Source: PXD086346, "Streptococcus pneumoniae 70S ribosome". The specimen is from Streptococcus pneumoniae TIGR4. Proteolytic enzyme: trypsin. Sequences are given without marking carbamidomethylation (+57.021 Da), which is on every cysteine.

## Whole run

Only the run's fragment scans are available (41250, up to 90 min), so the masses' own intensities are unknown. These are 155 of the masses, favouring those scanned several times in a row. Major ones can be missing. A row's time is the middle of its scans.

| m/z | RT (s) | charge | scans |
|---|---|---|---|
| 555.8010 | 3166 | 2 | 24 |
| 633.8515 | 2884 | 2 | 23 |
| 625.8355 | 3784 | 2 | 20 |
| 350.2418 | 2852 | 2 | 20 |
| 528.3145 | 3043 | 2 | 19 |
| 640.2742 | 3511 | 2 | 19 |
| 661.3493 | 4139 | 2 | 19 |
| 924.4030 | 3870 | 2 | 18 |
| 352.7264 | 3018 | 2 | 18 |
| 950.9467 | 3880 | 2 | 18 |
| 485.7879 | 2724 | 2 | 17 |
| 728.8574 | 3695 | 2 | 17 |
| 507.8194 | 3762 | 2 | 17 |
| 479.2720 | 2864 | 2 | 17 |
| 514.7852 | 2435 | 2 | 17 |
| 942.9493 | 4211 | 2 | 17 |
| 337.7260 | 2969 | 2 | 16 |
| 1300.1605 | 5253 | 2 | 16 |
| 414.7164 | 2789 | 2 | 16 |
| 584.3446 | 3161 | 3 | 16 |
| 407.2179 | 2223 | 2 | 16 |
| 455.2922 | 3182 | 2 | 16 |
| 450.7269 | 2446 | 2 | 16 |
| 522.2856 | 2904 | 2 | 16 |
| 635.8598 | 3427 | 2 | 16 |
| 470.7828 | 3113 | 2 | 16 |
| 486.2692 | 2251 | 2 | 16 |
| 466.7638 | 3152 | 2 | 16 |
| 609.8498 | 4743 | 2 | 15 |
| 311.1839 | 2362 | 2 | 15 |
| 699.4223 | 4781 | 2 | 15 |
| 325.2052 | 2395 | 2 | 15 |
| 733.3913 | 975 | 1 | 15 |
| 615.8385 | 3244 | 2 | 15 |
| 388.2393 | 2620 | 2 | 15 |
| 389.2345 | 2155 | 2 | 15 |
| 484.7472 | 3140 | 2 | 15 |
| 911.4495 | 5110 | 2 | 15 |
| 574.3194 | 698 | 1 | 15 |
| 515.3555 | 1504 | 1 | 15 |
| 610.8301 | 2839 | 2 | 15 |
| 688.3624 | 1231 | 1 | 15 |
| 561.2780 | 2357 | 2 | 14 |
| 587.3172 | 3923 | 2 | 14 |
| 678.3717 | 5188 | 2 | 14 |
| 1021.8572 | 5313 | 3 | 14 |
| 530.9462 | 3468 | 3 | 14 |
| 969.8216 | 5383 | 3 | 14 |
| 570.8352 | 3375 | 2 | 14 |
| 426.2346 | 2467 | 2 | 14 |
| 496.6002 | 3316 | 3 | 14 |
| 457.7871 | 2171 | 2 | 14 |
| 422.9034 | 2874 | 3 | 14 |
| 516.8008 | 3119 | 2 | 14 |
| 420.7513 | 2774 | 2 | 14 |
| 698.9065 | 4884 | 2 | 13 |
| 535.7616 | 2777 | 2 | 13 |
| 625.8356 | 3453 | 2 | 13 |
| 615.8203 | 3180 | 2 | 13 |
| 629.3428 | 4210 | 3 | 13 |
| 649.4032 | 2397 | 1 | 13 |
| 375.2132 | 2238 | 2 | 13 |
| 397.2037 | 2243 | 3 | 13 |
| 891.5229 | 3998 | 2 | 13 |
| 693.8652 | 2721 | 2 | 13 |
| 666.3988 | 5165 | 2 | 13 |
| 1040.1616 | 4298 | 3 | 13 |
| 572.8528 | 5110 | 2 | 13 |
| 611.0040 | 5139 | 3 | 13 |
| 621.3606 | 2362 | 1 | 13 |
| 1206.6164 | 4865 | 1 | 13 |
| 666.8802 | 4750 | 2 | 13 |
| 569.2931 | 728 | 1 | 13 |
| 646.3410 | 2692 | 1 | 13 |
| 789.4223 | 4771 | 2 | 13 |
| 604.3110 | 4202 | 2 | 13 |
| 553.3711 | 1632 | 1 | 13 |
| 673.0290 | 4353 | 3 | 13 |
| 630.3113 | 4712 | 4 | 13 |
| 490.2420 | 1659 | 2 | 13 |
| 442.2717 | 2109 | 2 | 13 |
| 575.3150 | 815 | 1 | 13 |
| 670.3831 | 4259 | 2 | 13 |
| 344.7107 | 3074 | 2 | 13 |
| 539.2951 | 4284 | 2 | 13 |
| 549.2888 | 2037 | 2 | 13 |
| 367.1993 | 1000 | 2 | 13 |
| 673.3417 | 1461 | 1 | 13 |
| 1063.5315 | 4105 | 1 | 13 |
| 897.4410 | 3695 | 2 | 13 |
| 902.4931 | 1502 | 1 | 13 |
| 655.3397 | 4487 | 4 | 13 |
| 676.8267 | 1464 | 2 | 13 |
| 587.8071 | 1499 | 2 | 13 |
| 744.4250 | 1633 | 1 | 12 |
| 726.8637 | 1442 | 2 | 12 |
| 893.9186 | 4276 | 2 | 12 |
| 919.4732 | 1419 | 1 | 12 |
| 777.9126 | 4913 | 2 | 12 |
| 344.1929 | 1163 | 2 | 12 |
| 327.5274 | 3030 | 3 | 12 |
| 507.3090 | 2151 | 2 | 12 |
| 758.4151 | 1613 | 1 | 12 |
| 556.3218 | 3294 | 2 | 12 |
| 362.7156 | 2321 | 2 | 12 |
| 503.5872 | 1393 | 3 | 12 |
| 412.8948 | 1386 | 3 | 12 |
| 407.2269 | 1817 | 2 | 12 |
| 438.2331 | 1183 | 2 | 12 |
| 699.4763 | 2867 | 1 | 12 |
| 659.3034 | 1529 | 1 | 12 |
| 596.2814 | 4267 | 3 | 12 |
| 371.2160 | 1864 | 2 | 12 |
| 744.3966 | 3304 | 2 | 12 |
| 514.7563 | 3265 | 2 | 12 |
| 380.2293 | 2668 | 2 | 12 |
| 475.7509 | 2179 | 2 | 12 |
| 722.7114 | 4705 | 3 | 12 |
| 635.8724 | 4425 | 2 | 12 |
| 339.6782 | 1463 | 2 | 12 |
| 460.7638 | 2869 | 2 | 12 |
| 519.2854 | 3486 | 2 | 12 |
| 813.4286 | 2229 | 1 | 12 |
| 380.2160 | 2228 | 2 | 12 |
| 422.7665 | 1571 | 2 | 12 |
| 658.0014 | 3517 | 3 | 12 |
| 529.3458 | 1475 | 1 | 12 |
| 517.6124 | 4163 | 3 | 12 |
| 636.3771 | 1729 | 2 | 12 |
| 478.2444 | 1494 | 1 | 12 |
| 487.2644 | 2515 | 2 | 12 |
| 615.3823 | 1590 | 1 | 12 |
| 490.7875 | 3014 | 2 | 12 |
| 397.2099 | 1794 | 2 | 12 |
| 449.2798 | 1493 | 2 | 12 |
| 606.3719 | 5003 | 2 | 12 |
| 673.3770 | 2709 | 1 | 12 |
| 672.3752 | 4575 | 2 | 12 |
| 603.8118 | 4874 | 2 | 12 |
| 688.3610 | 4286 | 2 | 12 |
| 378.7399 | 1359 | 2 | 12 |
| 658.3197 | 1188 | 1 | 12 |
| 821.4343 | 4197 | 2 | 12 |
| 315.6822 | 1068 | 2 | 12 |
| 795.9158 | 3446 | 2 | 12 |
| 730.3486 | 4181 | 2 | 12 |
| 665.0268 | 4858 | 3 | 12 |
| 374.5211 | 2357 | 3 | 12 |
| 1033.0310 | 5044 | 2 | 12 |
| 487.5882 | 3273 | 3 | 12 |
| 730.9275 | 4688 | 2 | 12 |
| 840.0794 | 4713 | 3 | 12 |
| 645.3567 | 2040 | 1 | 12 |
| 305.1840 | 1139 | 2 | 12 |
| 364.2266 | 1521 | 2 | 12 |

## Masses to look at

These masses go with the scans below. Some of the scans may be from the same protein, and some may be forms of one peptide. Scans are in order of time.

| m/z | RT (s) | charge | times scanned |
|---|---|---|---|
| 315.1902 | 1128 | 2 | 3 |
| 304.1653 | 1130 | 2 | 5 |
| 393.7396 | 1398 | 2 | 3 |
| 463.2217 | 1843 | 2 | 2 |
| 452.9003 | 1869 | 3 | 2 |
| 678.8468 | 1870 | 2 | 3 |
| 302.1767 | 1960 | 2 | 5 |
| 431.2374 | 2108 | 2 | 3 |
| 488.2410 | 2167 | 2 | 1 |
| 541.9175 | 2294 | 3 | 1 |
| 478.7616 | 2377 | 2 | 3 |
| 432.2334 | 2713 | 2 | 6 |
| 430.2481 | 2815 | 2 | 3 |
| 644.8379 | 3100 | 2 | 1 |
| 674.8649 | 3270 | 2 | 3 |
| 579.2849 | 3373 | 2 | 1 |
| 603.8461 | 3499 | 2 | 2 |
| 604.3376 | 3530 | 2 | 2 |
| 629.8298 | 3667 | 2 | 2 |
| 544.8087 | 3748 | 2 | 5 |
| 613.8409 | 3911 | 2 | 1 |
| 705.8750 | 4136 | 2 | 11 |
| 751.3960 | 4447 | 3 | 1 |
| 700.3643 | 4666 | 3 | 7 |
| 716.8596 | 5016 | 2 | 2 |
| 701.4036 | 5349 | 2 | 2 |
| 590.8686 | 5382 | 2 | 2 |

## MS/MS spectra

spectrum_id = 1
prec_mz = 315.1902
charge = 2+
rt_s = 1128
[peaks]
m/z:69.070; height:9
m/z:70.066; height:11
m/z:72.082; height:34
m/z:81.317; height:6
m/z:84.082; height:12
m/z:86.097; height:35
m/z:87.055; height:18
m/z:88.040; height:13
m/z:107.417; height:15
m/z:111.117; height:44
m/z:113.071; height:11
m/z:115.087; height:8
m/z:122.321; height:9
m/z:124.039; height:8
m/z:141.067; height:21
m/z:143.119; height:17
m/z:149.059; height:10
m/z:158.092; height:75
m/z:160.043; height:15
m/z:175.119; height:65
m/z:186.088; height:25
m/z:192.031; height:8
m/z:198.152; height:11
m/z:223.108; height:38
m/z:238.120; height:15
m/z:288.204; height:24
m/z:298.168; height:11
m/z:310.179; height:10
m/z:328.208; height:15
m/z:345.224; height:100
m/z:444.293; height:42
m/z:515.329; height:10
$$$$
Candidate peptides: unidentified

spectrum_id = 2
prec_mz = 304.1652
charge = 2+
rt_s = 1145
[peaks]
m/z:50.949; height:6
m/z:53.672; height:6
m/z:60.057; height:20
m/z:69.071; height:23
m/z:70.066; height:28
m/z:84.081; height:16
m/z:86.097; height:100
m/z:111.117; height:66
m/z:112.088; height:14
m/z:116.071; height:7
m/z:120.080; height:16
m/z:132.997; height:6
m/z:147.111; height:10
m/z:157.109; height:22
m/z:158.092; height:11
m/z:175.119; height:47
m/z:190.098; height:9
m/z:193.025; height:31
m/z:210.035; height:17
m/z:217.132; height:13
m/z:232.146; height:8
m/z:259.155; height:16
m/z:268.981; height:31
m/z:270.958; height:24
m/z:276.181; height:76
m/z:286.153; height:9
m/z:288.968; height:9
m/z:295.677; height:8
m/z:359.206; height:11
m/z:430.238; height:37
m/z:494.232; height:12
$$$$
Candidate peptides: not identified

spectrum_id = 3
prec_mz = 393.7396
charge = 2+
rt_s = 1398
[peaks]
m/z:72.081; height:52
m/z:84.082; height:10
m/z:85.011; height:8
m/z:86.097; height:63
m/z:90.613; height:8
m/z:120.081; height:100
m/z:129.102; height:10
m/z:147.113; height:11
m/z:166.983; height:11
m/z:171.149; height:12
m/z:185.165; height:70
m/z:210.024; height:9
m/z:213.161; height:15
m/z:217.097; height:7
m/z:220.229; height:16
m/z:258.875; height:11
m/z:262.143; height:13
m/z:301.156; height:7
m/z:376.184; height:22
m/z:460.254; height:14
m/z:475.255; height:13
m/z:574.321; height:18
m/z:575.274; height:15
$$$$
Candidate peptides:
1) VIVVNDK	99%
Fragment assignments: 72.081 (imm V) | 84.082 (imm K-NH3) | 86.097 (imm L/I) | 129.102 (y1-H2O) | 147.113 (y1) | 185.165 (a2) | 213.161 (b2) | 262.143 (y2) | 376.184 (y3) | 475.255 (y4) | 574.321 (y5)

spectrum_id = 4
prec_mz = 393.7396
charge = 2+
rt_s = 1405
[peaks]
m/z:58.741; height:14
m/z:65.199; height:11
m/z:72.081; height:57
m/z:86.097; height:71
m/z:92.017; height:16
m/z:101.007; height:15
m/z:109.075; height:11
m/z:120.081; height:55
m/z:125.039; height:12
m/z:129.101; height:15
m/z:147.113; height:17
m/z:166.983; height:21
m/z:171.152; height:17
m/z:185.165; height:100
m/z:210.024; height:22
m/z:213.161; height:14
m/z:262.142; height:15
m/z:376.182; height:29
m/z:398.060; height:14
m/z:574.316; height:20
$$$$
Same precursor as scan 3 and at about the same time. Shared peaks include scan 3's b2, y1, y2, y3 and y5.
Candidate peptides:
1) VIVVNDK	95%
Fragment assignments: 72.081 (imm V) | 86.097 (imm L/I) | 129.101 (y1-H2O) | 147.113 (y1) | 185.165 (a2) | 213.161 (b2) | 262.142 (y2) | 376.182 (y3) | 574.316 (y5)

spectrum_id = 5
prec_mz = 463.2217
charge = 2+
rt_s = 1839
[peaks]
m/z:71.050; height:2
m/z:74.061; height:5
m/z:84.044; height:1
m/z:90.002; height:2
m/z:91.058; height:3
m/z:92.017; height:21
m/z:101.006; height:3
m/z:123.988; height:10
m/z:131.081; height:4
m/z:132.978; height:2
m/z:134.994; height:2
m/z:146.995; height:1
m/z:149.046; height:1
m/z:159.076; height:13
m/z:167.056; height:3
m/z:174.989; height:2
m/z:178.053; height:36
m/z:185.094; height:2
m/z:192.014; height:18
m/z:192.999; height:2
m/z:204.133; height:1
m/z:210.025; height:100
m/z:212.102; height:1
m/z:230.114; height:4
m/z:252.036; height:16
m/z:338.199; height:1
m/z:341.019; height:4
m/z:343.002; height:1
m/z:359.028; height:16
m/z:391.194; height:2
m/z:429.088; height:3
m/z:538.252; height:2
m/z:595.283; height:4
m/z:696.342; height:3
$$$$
Candidate peptides:
1) TGATGFTRD	90%
Fragment assignments: 74.061 (a1) | 131.081 (a2) | 159.076 (b2) | 212.102 (b3-H2O) | 230.114 (b3) | 391.194 (y3) | 595.283 (y5)

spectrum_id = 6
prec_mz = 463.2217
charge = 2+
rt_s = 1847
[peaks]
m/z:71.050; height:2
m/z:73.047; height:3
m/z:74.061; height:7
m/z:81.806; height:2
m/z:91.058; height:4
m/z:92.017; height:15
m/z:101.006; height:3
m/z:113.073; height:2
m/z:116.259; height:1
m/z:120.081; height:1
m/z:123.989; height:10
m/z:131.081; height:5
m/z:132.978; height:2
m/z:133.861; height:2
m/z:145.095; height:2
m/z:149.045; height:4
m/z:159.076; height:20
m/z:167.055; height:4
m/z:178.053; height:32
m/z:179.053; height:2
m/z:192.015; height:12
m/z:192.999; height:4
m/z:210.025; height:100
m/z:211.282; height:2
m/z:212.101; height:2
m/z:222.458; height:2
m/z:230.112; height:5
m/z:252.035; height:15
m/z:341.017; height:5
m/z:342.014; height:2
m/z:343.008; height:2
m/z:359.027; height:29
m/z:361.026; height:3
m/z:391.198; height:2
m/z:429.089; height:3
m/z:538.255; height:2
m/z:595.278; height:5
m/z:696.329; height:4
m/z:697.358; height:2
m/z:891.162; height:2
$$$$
Same precursor as scan 5 and at about the same time. Shared peaks include that scan's b2, b3, y3 and y5.
Candidate peptides:
1) TGATGFTRD	99%
Fragment assignments: 74.061 (a1) | 120.081 (imm F) | 131.081 (a2) | 159.076 (b2) | 212.101 (b3-H2O) | 230.112 (b3) | 391.198 (y3) | 538.255 (y4) | 595.278 (y5) | 696.329 (y6)

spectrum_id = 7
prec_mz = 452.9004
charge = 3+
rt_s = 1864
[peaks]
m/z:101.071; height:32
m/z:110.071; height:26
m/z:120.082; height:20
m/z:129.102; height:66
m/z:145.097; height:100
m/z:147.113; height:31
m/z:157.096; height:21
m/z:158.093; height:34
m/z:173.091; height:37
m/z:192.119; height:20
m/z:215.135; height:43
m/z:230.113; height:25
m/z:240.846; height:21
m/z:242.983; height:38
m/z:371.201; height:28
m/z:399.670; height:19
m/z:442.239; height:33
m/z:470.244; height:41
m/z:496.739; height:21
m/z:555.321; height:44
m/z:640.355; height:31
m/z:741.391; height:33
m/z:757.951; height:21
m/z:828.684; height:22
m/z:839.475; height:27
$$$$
Candidate peptides:
1) TAGVEGTTGIGHTR	90%
Fragment assignments: 110.071 (imm H) | 129.102 (int GV-CO) | 145.097 (a2) | 157.096 (int GV) | 158.093 (y1-NH3) | 173.091 (b2) | 230.113 (b3) | 371.201 (y7(2+)) | 470.244 (y4) | 640.355 (y6) | 741.391 (y7)

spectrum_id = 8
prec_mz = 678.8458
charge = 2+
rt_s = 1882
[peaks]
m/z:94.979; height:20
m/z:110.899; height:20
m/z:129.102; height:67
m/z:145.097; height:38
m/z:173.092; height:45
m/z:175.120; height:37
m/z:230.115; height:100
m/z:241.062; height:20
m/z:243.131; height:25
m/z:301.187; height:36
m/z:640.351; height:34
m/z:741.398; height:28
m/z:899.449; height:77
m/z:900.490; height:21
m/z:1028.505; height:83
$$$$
The same neutral mass as scan 7, in a different charge state and at about the same time. The peaks in common include scan 7's b2, b3, y6 and y7.
Candidate peptides:
1) TAGVEGTTGIGHTR	90%
Fragment assignments: 145.097 (a2) | 173.092 (b2) | 175.120 (y1) | 230.115 (b3) | 640.351 (y6) | 741.398 (y7) | 1028.505 (y10)

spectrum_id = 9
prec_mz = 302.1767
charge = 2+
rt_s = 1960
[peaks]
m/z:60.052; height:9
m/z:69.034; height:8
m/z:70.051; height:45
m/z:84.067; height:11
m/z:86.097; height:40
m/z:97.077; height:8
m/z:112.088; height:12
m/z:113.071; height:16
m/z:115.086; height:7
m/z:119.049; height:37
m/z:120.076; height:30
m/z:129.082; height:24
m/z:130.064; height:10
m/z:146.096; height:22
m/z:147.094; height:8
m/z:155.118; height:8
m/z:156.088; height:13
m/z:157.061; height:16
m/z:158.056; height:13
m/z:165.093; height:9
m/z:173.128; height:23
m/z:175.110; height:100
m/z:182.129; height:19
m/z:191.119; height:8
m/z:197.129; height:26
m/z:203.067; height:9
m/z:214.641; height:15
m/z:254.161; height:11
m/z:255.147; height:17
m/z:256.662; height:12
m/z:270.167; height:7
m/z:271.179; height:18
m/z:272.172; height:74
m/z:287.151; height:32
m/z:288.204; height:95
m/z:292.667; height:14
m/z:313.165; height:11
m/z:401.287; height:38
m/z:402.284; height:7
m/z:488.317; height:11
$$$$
Candidate peptides: no reliable match

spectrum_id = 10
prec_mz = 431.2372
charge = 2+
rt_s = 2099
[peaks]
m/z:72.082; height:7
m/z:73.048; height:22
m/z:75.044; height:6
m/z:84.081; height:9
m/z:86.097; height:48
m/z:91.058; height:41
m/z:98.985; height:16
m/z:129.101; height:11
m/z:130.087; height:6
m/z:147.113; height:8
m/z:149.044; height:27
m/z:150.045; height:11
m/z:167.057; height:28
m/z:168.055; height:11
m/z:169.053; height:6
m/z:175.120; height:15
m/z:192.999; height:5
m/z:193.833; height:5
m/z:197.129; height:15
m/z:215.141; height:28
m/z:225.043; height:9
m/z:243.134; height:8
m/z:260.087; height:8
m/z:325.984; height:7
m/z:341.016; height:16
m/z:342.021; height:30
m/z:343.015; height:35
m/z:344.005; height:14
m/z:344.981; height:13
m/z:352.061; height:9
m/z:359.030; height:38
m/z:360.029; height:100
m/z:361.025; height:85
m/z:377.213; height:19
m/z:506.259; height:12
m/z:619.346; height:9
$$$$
Candidate peptides:
1) ELLETTR	95%
Fragment assignments: 86.097 (imm L/I) | 175.120 (y1) | 215.141 (a2) | 243.134 (b2) | 377.213 (y3) | 506.259 (y4) | 619.346 (y5)

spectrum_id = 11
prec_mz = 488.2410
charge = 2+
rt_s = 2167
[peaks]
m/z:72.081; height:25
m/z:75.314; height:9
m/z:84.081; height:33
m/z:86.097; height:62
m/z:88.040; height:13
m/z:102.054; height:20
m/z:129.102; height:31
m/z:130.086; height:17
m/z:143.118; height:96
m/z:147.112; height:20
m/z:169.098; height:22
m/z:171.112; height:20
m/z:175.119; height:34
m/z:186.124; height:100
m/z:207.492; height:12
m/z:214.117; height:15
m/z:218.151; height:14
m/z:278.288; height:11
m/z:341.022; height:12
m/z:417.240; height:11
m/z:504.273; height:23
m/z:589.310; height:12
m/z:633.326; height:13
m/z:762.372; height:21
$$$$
Candidate peptides:
1) NVEESLER	99%
Fragment assignments: 72.081 (imm V) | 86.097 (imm L/I) | 102.054 (imm E) | 175.119 (y1) | 186.124 (a2) | 214.117 (b2) | 417.240 (y3) | 504.273 (y4) | 633.326 (y5) | 762.372 (y6)

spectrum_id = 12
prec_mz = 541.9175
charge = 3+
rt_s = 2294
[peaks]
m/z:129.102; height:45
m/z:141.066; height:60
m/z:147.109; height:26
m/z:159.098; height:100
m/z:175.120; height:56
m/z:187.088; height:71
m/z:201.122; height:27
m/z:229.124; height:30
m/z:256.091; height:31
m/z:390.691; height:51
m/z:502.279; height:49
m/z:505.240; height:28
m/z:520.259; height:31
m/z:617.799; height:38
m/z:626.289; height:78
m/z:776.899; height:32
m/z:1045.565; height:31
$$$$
Candidate peptides:
1) ADSVEVQDYDGNRR	90%
Fragment assignments: 175.120 (y1) | 256.091 (b3-H2O) | 390.691 (y6(2+)) | 502.279 (y4) | 626.289 (y10(2+))

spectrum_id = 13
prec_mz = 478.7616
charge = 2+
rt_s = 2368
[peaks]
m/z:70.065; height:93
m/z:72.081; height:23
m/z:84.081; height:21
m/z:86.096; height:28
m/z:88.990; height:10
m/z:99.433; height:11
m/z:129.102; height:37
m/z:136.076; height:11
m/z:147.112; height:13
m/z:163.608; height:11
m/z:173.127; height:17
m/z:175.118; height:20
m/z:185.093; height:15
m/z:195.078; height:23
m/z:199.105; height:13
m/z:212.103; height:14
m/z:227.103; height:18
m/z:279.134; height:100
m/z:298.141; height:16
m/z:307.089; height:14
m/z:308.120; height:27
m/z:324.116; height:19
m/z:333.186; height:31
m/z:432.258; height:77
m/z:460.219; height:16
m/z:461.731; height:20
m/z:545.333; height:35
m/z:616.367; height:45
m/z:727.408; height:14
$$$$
Candidate peptides:
1) NPEAIVTGR	99%
Fragment assignments: 70.065 (imm P) | 72.081 (imm V) | 86.096 (imm L/I) | 175.118 (y1) | 195.078 (b2-NH3) | 199.105 (int PE-CO) | 212.103 (b2) | 227.103 (int PE) | 324.116 (b3-NH3) | 333.186 (y3) | 432.258 (y4) | 545.333 (y5) | 616.367 (y6) | 727.408 (y7-H2O)

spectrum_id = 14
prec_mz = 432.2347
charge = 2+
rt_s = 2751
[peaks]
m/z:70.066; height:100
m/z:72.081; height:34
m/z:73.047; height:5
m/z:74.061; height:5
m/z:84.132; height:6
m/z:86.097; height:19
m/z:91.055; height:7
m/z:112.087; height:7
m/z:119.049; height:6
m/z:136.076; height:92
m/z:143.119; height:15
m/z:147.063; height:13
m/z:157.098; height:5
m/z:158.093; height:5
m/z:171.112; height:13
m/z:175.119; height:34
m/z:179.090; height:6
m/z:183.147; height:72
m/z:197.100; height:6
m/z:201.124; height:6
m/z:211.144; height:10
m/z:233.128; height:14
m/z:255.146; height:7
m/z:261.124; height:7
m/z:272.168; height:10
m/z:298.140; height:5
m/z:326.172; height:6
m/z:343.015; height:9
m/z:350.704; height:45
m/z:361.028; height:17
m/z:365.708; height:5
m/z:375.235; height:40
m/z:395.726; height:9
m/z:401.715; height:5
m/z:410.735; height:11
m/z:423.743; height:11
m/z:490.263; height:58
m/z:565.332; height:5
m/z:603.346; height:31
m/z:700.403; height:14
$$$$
Candidate peptides:
1) YPIDSIR	99%
Fragment assignments: 70.066 (imm P) | 86.097 (imm L/I) | 112.087 (imm R-NH3) | 136.076 (imm Y) | 158.093 (y1-NH3) | 175.119 (y1) | 201.124 (int SI) | 211.144 (int PI) | 233.128 (a2) | 261.124 (b2) | 326.172 (int PID) | 350.704 (y6(2+)) | 375.235 (y3) | 490.263 (y4) | 603.346 (y5) | 700.403 (y6)

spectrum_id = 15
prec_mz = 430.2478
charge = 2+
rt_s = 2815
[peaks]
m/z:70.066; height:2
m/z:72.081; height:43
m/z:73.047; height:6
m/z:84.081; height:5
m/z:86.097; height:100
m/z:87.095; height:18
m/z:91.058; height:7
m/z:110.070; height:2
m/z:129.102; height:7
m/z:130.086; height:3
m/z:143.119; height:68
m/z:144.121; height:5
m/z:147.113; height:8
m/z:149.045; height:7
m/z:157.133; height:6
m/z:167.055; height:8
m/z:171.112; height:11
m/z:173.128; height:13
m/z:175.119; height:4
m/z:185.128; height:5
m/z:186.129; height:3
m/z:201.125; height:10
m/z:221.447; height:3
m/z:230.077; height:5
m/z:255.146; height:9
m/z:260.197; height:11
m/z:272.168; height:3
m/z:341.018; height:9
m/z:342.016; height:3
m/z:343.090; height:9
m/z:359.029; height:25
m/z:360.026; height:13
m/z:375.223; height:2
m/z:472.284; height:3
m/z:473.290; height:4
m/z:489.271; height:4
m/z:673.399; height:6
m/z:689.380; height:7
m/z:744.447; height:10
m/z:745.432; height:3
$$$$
Candidate peptides:
1) AVSLNDIK	98%
Fragment assignments: 72.081 (imm V) | 84.081 (imm K-NH3) | 86.097 (imm L/I) | 129.102 (y1-H2O) | 130.086 (y1-NH3) | 143.119 (a2) | 144.121 (a2 isotope) | 147.113 (y1) | 171.112 (b2) | 173.128 (int SL-CO) | 201.125 (int SL) | 230.077 (int ND) | 260.197 (y2) | 375.223 (y3) | 489.271 (y4) | 689.380 (y6)

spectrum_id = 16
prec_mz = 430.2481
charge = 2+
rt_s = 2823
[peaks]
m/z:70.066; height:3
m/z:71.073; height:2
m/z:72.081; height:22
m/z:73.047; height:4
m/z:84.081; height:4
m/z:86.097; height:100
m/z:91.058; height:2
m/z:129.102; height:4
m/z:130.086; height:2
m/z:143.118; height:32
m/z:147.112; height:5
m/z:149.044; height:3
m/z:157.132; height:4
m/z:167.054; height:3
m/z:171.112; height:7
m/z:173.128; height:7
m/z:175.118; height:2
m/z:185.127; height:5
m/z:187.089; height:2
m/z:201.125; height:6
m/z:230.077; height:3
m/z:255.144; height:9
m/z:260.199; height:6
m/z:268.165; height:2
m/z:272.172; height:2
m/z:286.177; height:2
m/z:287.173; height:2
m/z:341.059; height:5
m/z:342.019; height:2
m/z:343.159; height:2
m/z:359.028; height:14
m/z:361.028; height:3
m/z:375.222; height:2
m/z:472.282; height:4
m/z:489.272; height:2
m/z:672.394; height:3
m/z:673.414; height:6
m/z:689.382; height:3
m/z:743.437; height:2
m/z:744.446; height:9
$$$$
Same precursor as scan 15 and at about the same time. Recurring here: that scan's b2, y1, y2, y3, y4 and y6.
Candidate peptides:
1) AVSLNDIK	98%
Fragment assignments: 72.081 (imm V) | 84.081 (imm K-NH3) | 86.097 (imm L/I) | 129.102 (y1-H2O) | 130.086 (y1-NH3) | 143.118 (a2) | 147.112 (y1) | 171.112 (b2) | 230.077 (int ND) | 260.199 (y2) | 343.159 (int LND) | 375.222 (y3) | 489.272 (y4) | 689.382 (y6)

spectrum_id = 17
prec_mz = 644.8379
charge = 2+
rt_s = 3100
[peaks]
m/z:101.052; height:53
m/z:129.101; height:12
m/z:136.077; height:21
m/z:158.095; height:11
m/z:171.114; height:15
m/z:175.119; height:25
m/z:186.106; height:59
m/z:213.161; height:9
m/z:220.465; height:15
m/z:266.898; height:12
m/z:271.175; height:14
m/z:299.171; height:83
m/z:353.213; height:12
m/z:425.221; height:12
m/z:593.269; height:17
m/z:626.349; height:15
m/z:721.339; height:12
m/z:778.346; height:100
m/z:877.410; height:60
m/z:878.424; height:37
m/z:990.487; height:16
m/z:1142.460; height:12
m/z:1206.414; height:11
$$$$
Candidate peptides:
1) IGQLVGQMASER	50%
2) LGQLVGQMASER	50%
Fragment assignments (first sequence): 158.095 (y1-NH3) | 171.114 (b2) | 175.119 (y1) | 213.161 (int LV) | 271.175 (a3) | 299.171 (b3) | 593.269 (y5) | 721.339 (y6) | 778.346 (y7) | 877.410 (y8) | 990.487 (y9)

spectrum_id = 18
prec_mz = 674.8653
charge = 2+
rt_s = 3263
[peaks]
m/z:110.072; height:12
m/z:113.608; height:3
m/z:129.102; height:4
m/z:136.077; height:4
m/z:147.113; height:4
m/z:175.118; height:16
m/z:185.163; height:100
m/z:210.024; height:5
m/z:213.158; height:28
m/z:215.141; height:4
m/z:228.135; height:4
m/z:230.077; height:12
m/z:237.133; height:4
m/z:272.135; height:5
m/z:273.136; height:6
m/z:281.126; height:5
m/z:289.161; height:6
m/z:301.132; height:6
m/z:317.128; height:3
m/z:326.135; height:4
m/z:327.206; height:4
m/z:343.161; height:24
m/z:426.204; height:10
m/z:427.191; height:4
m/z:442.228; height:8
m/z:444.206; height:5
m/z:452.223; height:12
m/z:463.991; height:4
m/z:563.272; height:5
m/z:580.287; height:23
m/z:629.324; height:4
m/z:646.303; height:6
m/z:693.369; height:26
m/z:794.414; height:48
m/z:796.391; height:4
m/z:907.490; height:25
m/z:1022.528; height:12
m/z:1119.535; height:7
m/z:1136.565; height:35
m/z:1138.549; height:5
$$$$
Candidate peptides:
1) VINDLTIQYNR	99%
Fragment assignments: 136.077 (imm Y) | 175.118 (y1) | 185.163 (a2) | 213.158 (b2) | 215.141 (int LT) | 228.135 (int IN) | 230.077 (int ND) | 272.135 (y2-NH3) | 289.161 (y2) | 327.206 (b3) | 343.161 (int IND) | 442.228 (b4) | 444.206 (int NDLT) | 452.223 (y3) | 580.287 (y4) | 693.369 (y5) | 794.414 (y6) | 907.490 (y7) | 1022.528 (y8) | 1119.535 (y9-NH3) | 1136.565 (y9)

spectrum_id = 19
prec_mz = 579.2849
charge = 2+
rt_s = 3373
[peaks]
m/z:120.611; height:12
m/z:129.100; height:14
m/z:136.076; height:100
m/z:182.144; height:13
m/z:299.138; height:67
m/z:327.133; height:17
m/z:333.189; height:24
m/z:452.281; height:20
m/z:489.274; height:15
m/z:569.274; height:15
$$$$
Candidate peptides:
1) YYVGADGVWK	90%
Fragment assignments: 136.076 (imm Y) | 299.138 (a2) | 327.133 (b2) | 333.189 (y2) | 489.274 (y4)

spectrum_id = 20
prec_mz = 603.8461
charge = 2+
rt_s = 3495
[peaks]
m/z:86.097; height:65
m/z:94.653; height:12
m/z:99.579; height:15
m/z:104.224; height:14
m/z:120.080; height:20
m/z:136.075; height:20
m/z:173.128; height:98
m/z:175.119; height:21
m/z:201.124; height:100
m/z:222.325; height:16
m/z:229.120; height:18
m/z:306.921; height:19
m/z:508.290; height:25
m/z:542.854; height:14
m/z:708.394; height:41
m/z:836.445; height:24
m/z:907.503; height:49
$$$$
Candidate peptides:
1) SLVAQSIVYAR	99%
Fragment assignments: 86.097 (imm L/I) | 136.075 (imm Y) | 173.128 (a2) | 175.119 (y1) | 201.124 (b2) | 508.290 (y4) | 708.394 (y6) | 907.503 (y8)

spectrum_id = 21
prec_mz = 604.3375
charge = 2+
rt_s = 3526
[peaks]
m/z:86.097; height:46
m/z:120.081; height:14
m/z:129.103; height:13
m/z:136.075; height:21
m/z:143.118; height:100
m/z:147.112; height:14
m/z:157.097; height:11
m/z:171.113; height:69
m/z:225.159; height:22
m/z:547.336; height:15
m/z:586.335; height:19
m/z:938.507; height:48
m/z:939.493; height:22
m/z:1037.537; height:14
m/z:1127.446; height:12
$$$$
Candidate peptides:
1) GLVGGYNSSILK	90%
Fragment assignments: 86.097 (imm L/I) | 129.103 (y1-H2O) | 136.075 (imm Y) | 143.118 (a2) | 147.112 (y1) | 157.097 (int VG) | 171.113 (b2) | 547.336 (y5) | 938.507 (y9)

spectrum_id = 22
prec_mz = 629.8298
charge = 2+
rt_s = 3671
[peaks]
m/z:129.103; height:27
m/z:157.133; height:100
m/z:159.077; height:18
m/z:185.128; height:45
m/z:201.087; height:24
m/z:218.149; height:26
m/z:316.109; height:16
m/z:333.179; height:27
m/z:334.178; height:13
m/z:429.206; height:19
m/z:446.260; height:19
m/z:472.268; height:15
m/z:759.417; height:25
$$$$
Candidate peptides:
1) ALDAELAEIDAK	90%
Fragment assignments: 129.103 (y1-H2O) | 157.133 (a2) | 185.128 (b2) | 201.087 (int AE) | 218.149 (y2) | 333.179 (y3) | 446.260 (y4) | 759.417 (y7)

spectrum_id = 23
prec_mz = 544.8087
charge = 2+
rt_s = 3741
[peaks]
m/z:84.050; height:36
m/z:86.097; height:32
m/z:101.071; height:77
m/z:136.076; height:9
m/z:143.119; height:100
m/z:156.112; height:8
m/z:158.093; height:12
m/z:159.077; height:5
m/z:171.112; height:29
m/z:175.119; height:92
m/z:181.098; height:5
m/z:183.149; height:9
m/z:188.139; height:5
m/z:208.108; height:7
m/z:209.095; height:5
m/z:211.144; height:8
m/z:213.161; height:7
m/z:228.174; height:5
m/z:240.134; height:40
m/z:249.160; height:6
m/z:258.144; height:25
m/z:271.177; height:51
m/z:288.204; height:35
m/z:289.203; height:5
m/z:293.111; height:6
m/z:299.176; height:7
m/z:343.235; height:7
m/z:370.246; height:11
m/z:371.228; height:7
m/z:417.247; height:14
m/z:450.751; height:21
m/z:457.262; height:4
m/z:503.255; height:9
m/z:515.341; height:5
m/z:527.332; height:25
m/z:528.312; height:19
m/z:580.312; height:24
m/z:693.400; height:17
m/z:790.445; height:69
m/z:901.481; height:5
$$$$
Candidate peptides:
1) GIQPLYELR	99%
Fragment assignments: 86.097 (imm L/I) | 101.071 (imm Q) | 136.076 (imm Y) | 143.119 (a2) | 158.093 (y1-NH3) | 171.112 (b2) | 175.119 (y1) | 183.149 (int PL-CO) | 211.144 (int PL) | 271.177 (a3) | 288.204 (y2) | 299.176 (b3) | 417.247 (y3) | 450.751 (y7-H2O(2+)) | 503.255 (int PLYE) | 580.312 (y4) | 693.400 (y5) | 790.445 (y6) | 901.481 (y7-NH3)

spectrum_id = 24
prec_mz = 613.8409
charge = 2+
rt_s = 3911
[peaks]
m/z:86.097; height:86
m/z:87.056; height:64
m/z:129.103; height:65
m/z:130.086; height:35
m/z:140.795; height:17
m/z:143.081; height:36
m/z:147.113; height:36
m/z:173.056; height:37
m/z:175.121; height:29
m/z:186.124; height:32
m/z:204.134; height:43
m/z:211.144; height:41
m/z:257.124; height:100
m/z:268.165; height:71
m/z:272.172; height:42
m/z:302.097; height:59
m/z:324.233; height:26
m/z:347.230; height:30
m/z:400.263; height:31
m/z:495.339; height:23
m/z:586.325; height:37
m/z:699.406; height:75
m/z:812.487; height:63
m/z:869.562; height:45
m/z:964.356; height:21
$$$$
Candidate peptides:
1) GDEILINSIPR	99%
Fragment assignments: 86.097 (imm L/I) | 87.056 (imm N) | 173.056 (b2) | 175.121 (y1) | 272.172 (y2) | 302.097 (b3) | 586.325 (y5) | 699.406 (y6) | 812.487 (y7)

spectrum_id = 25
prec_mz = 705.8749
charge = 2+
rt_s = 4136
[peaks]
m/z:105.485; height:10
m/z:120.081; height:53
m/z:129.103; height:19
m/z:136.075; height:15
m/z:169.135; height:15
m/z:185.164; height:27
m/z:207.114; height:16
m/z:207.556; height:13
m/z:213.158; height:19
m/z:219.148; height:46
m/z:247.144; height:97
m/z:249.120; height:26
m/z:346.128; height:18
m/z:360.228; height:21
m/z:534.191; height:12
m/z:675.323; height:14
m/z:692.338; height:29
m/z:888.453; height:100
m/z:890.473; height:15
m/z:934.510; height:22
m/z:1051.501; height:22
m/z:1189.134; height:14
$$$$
Candidate peptides:
1) FVLYPVPYQER	90%
Fragment assignments: 120.081 (imm F) | 136.075 (imm Y) | 185.164 (int VL-CO) | 213.158 (int VL) | 219.148 (a2) | 247.144 (b2) | 360.228 (b3) | 692.338 (y5) | 888.453 (y7)

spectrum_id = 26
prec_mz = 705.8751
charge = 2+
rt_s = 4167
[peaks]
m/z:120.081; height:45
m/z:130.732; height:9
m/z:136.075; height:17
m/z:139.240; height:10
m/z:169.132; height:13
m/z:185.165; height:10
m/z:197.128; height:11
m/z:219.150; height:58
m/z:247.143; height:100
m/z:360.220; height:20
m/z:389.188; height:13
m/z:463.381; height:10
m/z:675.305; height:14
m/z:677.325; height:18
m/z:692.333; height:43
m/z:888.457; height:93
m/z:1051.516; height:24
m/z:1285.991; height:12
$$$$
Same precursor as scan 25. Shared peaks include scan 25's b2, y5 and y7.
Candidate peptides:
1) FVLYPVPYQER	90%
Fragment assignments: 120.081 (imm F) | 136.075 (imm Y) | 169.132 (int PV-CO) | 197.128 (int PV) | 219.150 (a2) | 247.143 (b2) | 675.305 (y5-NH3) | 692.333 (y5) | 888.457 (y7) | 1051.516 (y8)

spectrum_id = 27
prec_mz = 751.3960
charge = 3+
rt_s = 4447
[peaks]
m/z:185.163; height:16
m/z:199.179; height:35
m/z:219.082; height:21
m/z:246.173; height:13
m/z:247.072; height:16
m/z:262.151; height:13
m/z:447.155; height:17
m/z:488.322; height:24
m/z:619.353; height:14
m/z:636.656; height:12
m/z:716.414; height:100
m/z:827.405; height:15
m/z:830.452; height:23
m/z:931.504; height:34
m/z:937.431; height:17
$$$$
Candidate peptides:
1) LLTDILHGN(+0.98)GAGASTNPMLISR	90%
Fragment assignments: 199.179 (a2) | 262.151 (y2) | 488.322 (y4) | 619.353 (y5) | 716.414 (y6) | 830.452 (y7) | 931.504 (y8)

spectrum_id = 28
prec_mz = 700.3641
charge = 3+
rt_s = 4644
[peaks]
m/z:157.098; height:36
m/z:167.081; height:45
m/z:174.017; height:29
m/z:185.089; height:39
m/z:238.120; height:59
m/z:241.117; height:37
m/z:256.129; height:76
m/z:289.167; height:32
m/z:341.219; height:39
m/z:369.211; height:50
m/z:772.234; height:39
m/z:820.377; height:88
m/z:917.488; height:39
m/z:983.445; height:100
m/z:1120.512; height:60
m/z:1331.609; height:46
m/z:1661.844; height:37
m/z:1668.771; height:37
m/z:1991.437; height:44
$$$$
Candidate peptides:
1) LSPSAILSPLHYTATEENR	60%
2) none of these	40%
Fragment assignments: 238.120 (int PSA-H2O) | 256.129 (int PSA) | 289.167 (y2) | 369.211 (int PSAI) | 820.377 (y7) | 983.445 (y8) | 1120.512 (y9)

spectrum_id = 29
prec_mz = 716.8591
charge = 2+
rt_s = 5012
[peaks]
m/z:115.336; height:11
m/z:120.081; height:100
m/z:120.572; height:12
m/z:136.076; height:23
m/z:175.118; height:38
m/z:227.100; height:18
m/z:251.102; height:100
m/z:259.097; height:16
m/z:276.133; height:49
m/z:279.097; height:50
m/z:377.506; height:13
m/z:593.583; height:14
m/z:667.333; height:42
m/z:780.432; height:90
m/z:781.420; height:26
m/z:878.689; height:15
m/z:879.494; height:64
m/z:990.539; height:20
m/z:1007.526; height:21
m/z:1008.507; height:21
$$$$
Candidate peptides:
1) DYFQVISYLER	99%
Fragment assignments: 120.081 (imm F) | 136.076 (imm Y) | 175.118 (y1) | 251.102 (a2) | 276.133 (int FQ) | 279.097 (b2) | 667.333 (y5) | 780.432 (y6) | 879.494 (y7) | 990.539 (y8-NH3)

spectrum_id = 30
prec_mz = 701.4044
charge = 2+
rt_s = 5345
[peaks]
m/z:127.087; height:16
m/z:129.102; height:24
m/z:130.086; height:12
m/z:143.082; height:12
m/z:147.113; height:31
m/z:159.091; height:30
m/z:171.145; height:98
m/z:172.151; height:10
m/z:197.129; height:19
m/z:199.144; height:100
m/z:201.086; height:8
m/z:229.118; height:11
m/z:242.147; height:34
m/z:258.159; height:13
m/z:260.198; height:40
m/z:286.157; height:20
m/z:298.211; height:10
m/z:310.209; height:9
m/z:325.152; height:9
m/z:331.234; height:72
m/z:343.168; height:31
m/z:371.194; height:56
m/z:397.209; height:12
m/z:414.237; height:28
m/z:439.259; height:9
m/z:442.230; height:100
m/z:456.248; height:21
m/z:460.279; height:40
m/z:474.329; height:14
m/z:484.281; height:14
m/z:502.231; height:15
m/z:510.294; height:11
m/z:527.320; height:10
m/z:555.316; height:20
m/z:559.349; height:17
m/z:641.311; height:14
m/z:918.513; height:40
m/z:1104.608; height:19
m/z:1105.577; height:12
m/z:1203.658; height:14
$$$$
Candidate peptides:
1) VVVWSEVETLLK	99%
Fragment assignments: 129.102 (y1-H2O) | 130.086 (y1-NH3) | 147.113 (y1) | 159.091 (imm W) | 199.144 (b2) | 260.198 (y2) | 298.211 (b3) | 474.329 (y4) | 502.231 (int VWSE) | 918.513 (y8) | 1104.608 (y9) | 1203.658 (y10)

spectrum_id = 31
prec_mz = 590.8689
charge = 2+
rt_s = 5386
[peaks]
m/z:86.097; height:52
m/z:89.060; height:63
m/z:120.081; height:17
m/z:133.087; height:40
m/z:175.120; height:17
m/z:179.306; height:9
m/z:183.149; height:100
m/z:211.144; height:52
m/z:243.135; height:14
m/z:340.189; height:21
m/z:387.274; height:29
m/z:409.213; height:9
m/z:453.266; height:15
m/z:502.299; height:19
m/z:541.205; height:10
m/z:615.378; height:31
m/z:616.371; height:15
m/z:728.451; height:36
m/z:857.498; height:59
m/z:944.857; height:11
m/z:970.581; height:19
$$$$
Candidate peptides:
1) LPIELLDLVR	99%
Fragment assignments: 86.097 (imm L/I) | 175.120 (y1) | 183.149 (a2) | 211.144 (b2) | 243.135 (int IE) | 387.274 (y3) | 453.266 (b4) | 502.299 (y4) | 615.378 (y5) | 857.498 (y7) | 970.581 (y8)

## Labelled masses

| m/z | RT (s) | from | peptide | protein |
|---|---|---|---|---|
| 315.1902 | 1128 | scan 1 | not assigned | - |
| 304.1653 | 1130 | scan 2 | not assigned | - |
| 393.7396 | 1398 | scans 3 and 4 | VIVVNDK | Competence-induced protein Ccs4 (A0A4J2DU15) |
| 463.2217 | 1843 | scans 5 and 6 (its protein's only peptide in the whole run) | TGATGFTRD | ilvN (rests on one peptide) |
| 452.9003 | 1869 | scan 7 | TAGVEGTTGIGHTR | glmS |
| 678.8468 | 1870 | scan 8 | TAGVEGTTGIGHTR | glmS |
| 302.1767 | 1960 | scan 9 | not assigned | - |
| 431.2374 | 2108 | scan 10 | ELLETTR | glmS |
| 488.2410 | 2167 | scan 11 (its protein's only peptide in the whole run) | NVEESLER | Non-heme iron-containing ferritin (A0A0H2UQW0) (rests on one peptide) |
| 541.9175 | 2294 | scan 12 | ADSVEVQDYDGNRR | glmS |
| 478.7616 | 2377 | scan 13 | NPEAIVTGR | Phosphate-specific transport system accessory protein PhoU (A0A0H2UQU1) |
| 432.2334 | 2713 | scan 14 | YPIDSIR | Competence-induced protein Ccs4 (A0A4J2DU15) |
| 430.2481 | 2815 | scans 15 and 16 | AVSLNDIK | atpG |
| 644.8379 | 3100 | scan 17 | IGQLVGQMASER (I or L uncertain) | spr0218 (or a close relative) |
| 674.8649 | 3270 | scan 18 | VINDLTIQYNR | atpG |
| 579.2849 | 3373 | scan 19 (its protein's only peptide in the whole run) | YYVGADGVWK | Pneumococcal surface protein (A0A0H2UP31) (rests on one peptide) |
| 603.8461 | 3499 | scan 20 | SLVAQSIVYAR | comD |
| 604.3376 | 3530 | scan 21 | GLVGGYNSSILK | atpG |
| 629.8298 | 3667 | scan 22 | ALDAELAEIDAK | serS |
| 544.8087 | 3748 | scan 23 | GIQPLYELR | atpG |
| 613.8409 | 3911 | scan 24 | GDEILINSIPR | spr0218 (or a close relative) |
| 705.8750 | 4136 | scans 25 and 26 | FVLYPVPYQER | Competence-induced protein Ccs4 (A0A4J2DU15) |
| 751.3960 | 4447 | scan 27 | LLTDILHGN(+0.98)GAGASTNPMLISR | atpG |
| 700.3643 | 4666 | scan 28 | LSPSAILSPLHYTATEENR (uncertain) | Competence-induced protein Ccs4 (A0A4J2DU15), if the peptide is right |
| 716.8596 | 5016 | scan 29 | DYFQVISYLER | Phosphate-specific transport system accessory protein PhoU (A0A0H2UQU1) |
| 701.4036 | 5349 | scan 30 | VVVWSEVETLLK | Competence-induced protein Ccs4 (A0A4J2DU15) |
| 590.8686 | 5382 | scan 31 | LPIELLDLVR | comD |

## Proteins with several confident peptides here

- Scans 3, 4, 14, 25, 26 and 30: 4 peptides of Competence-induced protein Ccs4 (SAMEA3309558_00273, A0A4J2DU15). These scans cover residues 262-268, 400-410 and 475-493 of its 512 residues. Scan 28 may belong here too.
- Scans 7, 8, 10 and 12: 3 peptides of Glutamine--fructose-6-phosphate aminotransferase [isomerizing] (glmS, Q97SQ9). These scans cover residues 58-71, 216-229 and 457-463 of its 602 residues.
- Scans 13 and 29: 2 peptides of Phosphate-specific transport system accessory protein PhoU (SP_1395, A0A0H2UQU1). These scans cover residues 175-194 of its 217 residues.
- Scans 15, 16, 18, 21, 23 and 27: 5 peptides of ATP synthase gamma chain (atpG, Q97PT5). These scans cover residues 2-9, 53-74, 89-100, 133-141 and 261-271 of its 292 residues.
- Scans 17 and 24: 2 peptides of UPF0210 protein spr0218 (spr0218, Q8DRD2). These scans cover residues 125-135 and 248-259 of its 445 residues. Each could also come from a close relative.
- Scans 20 and 31: 2 peptides of Sensor histidine kinase ComD (comD, A0A0H2US84). These scans cover residues 304-314 and 331-340 of its 441 residues.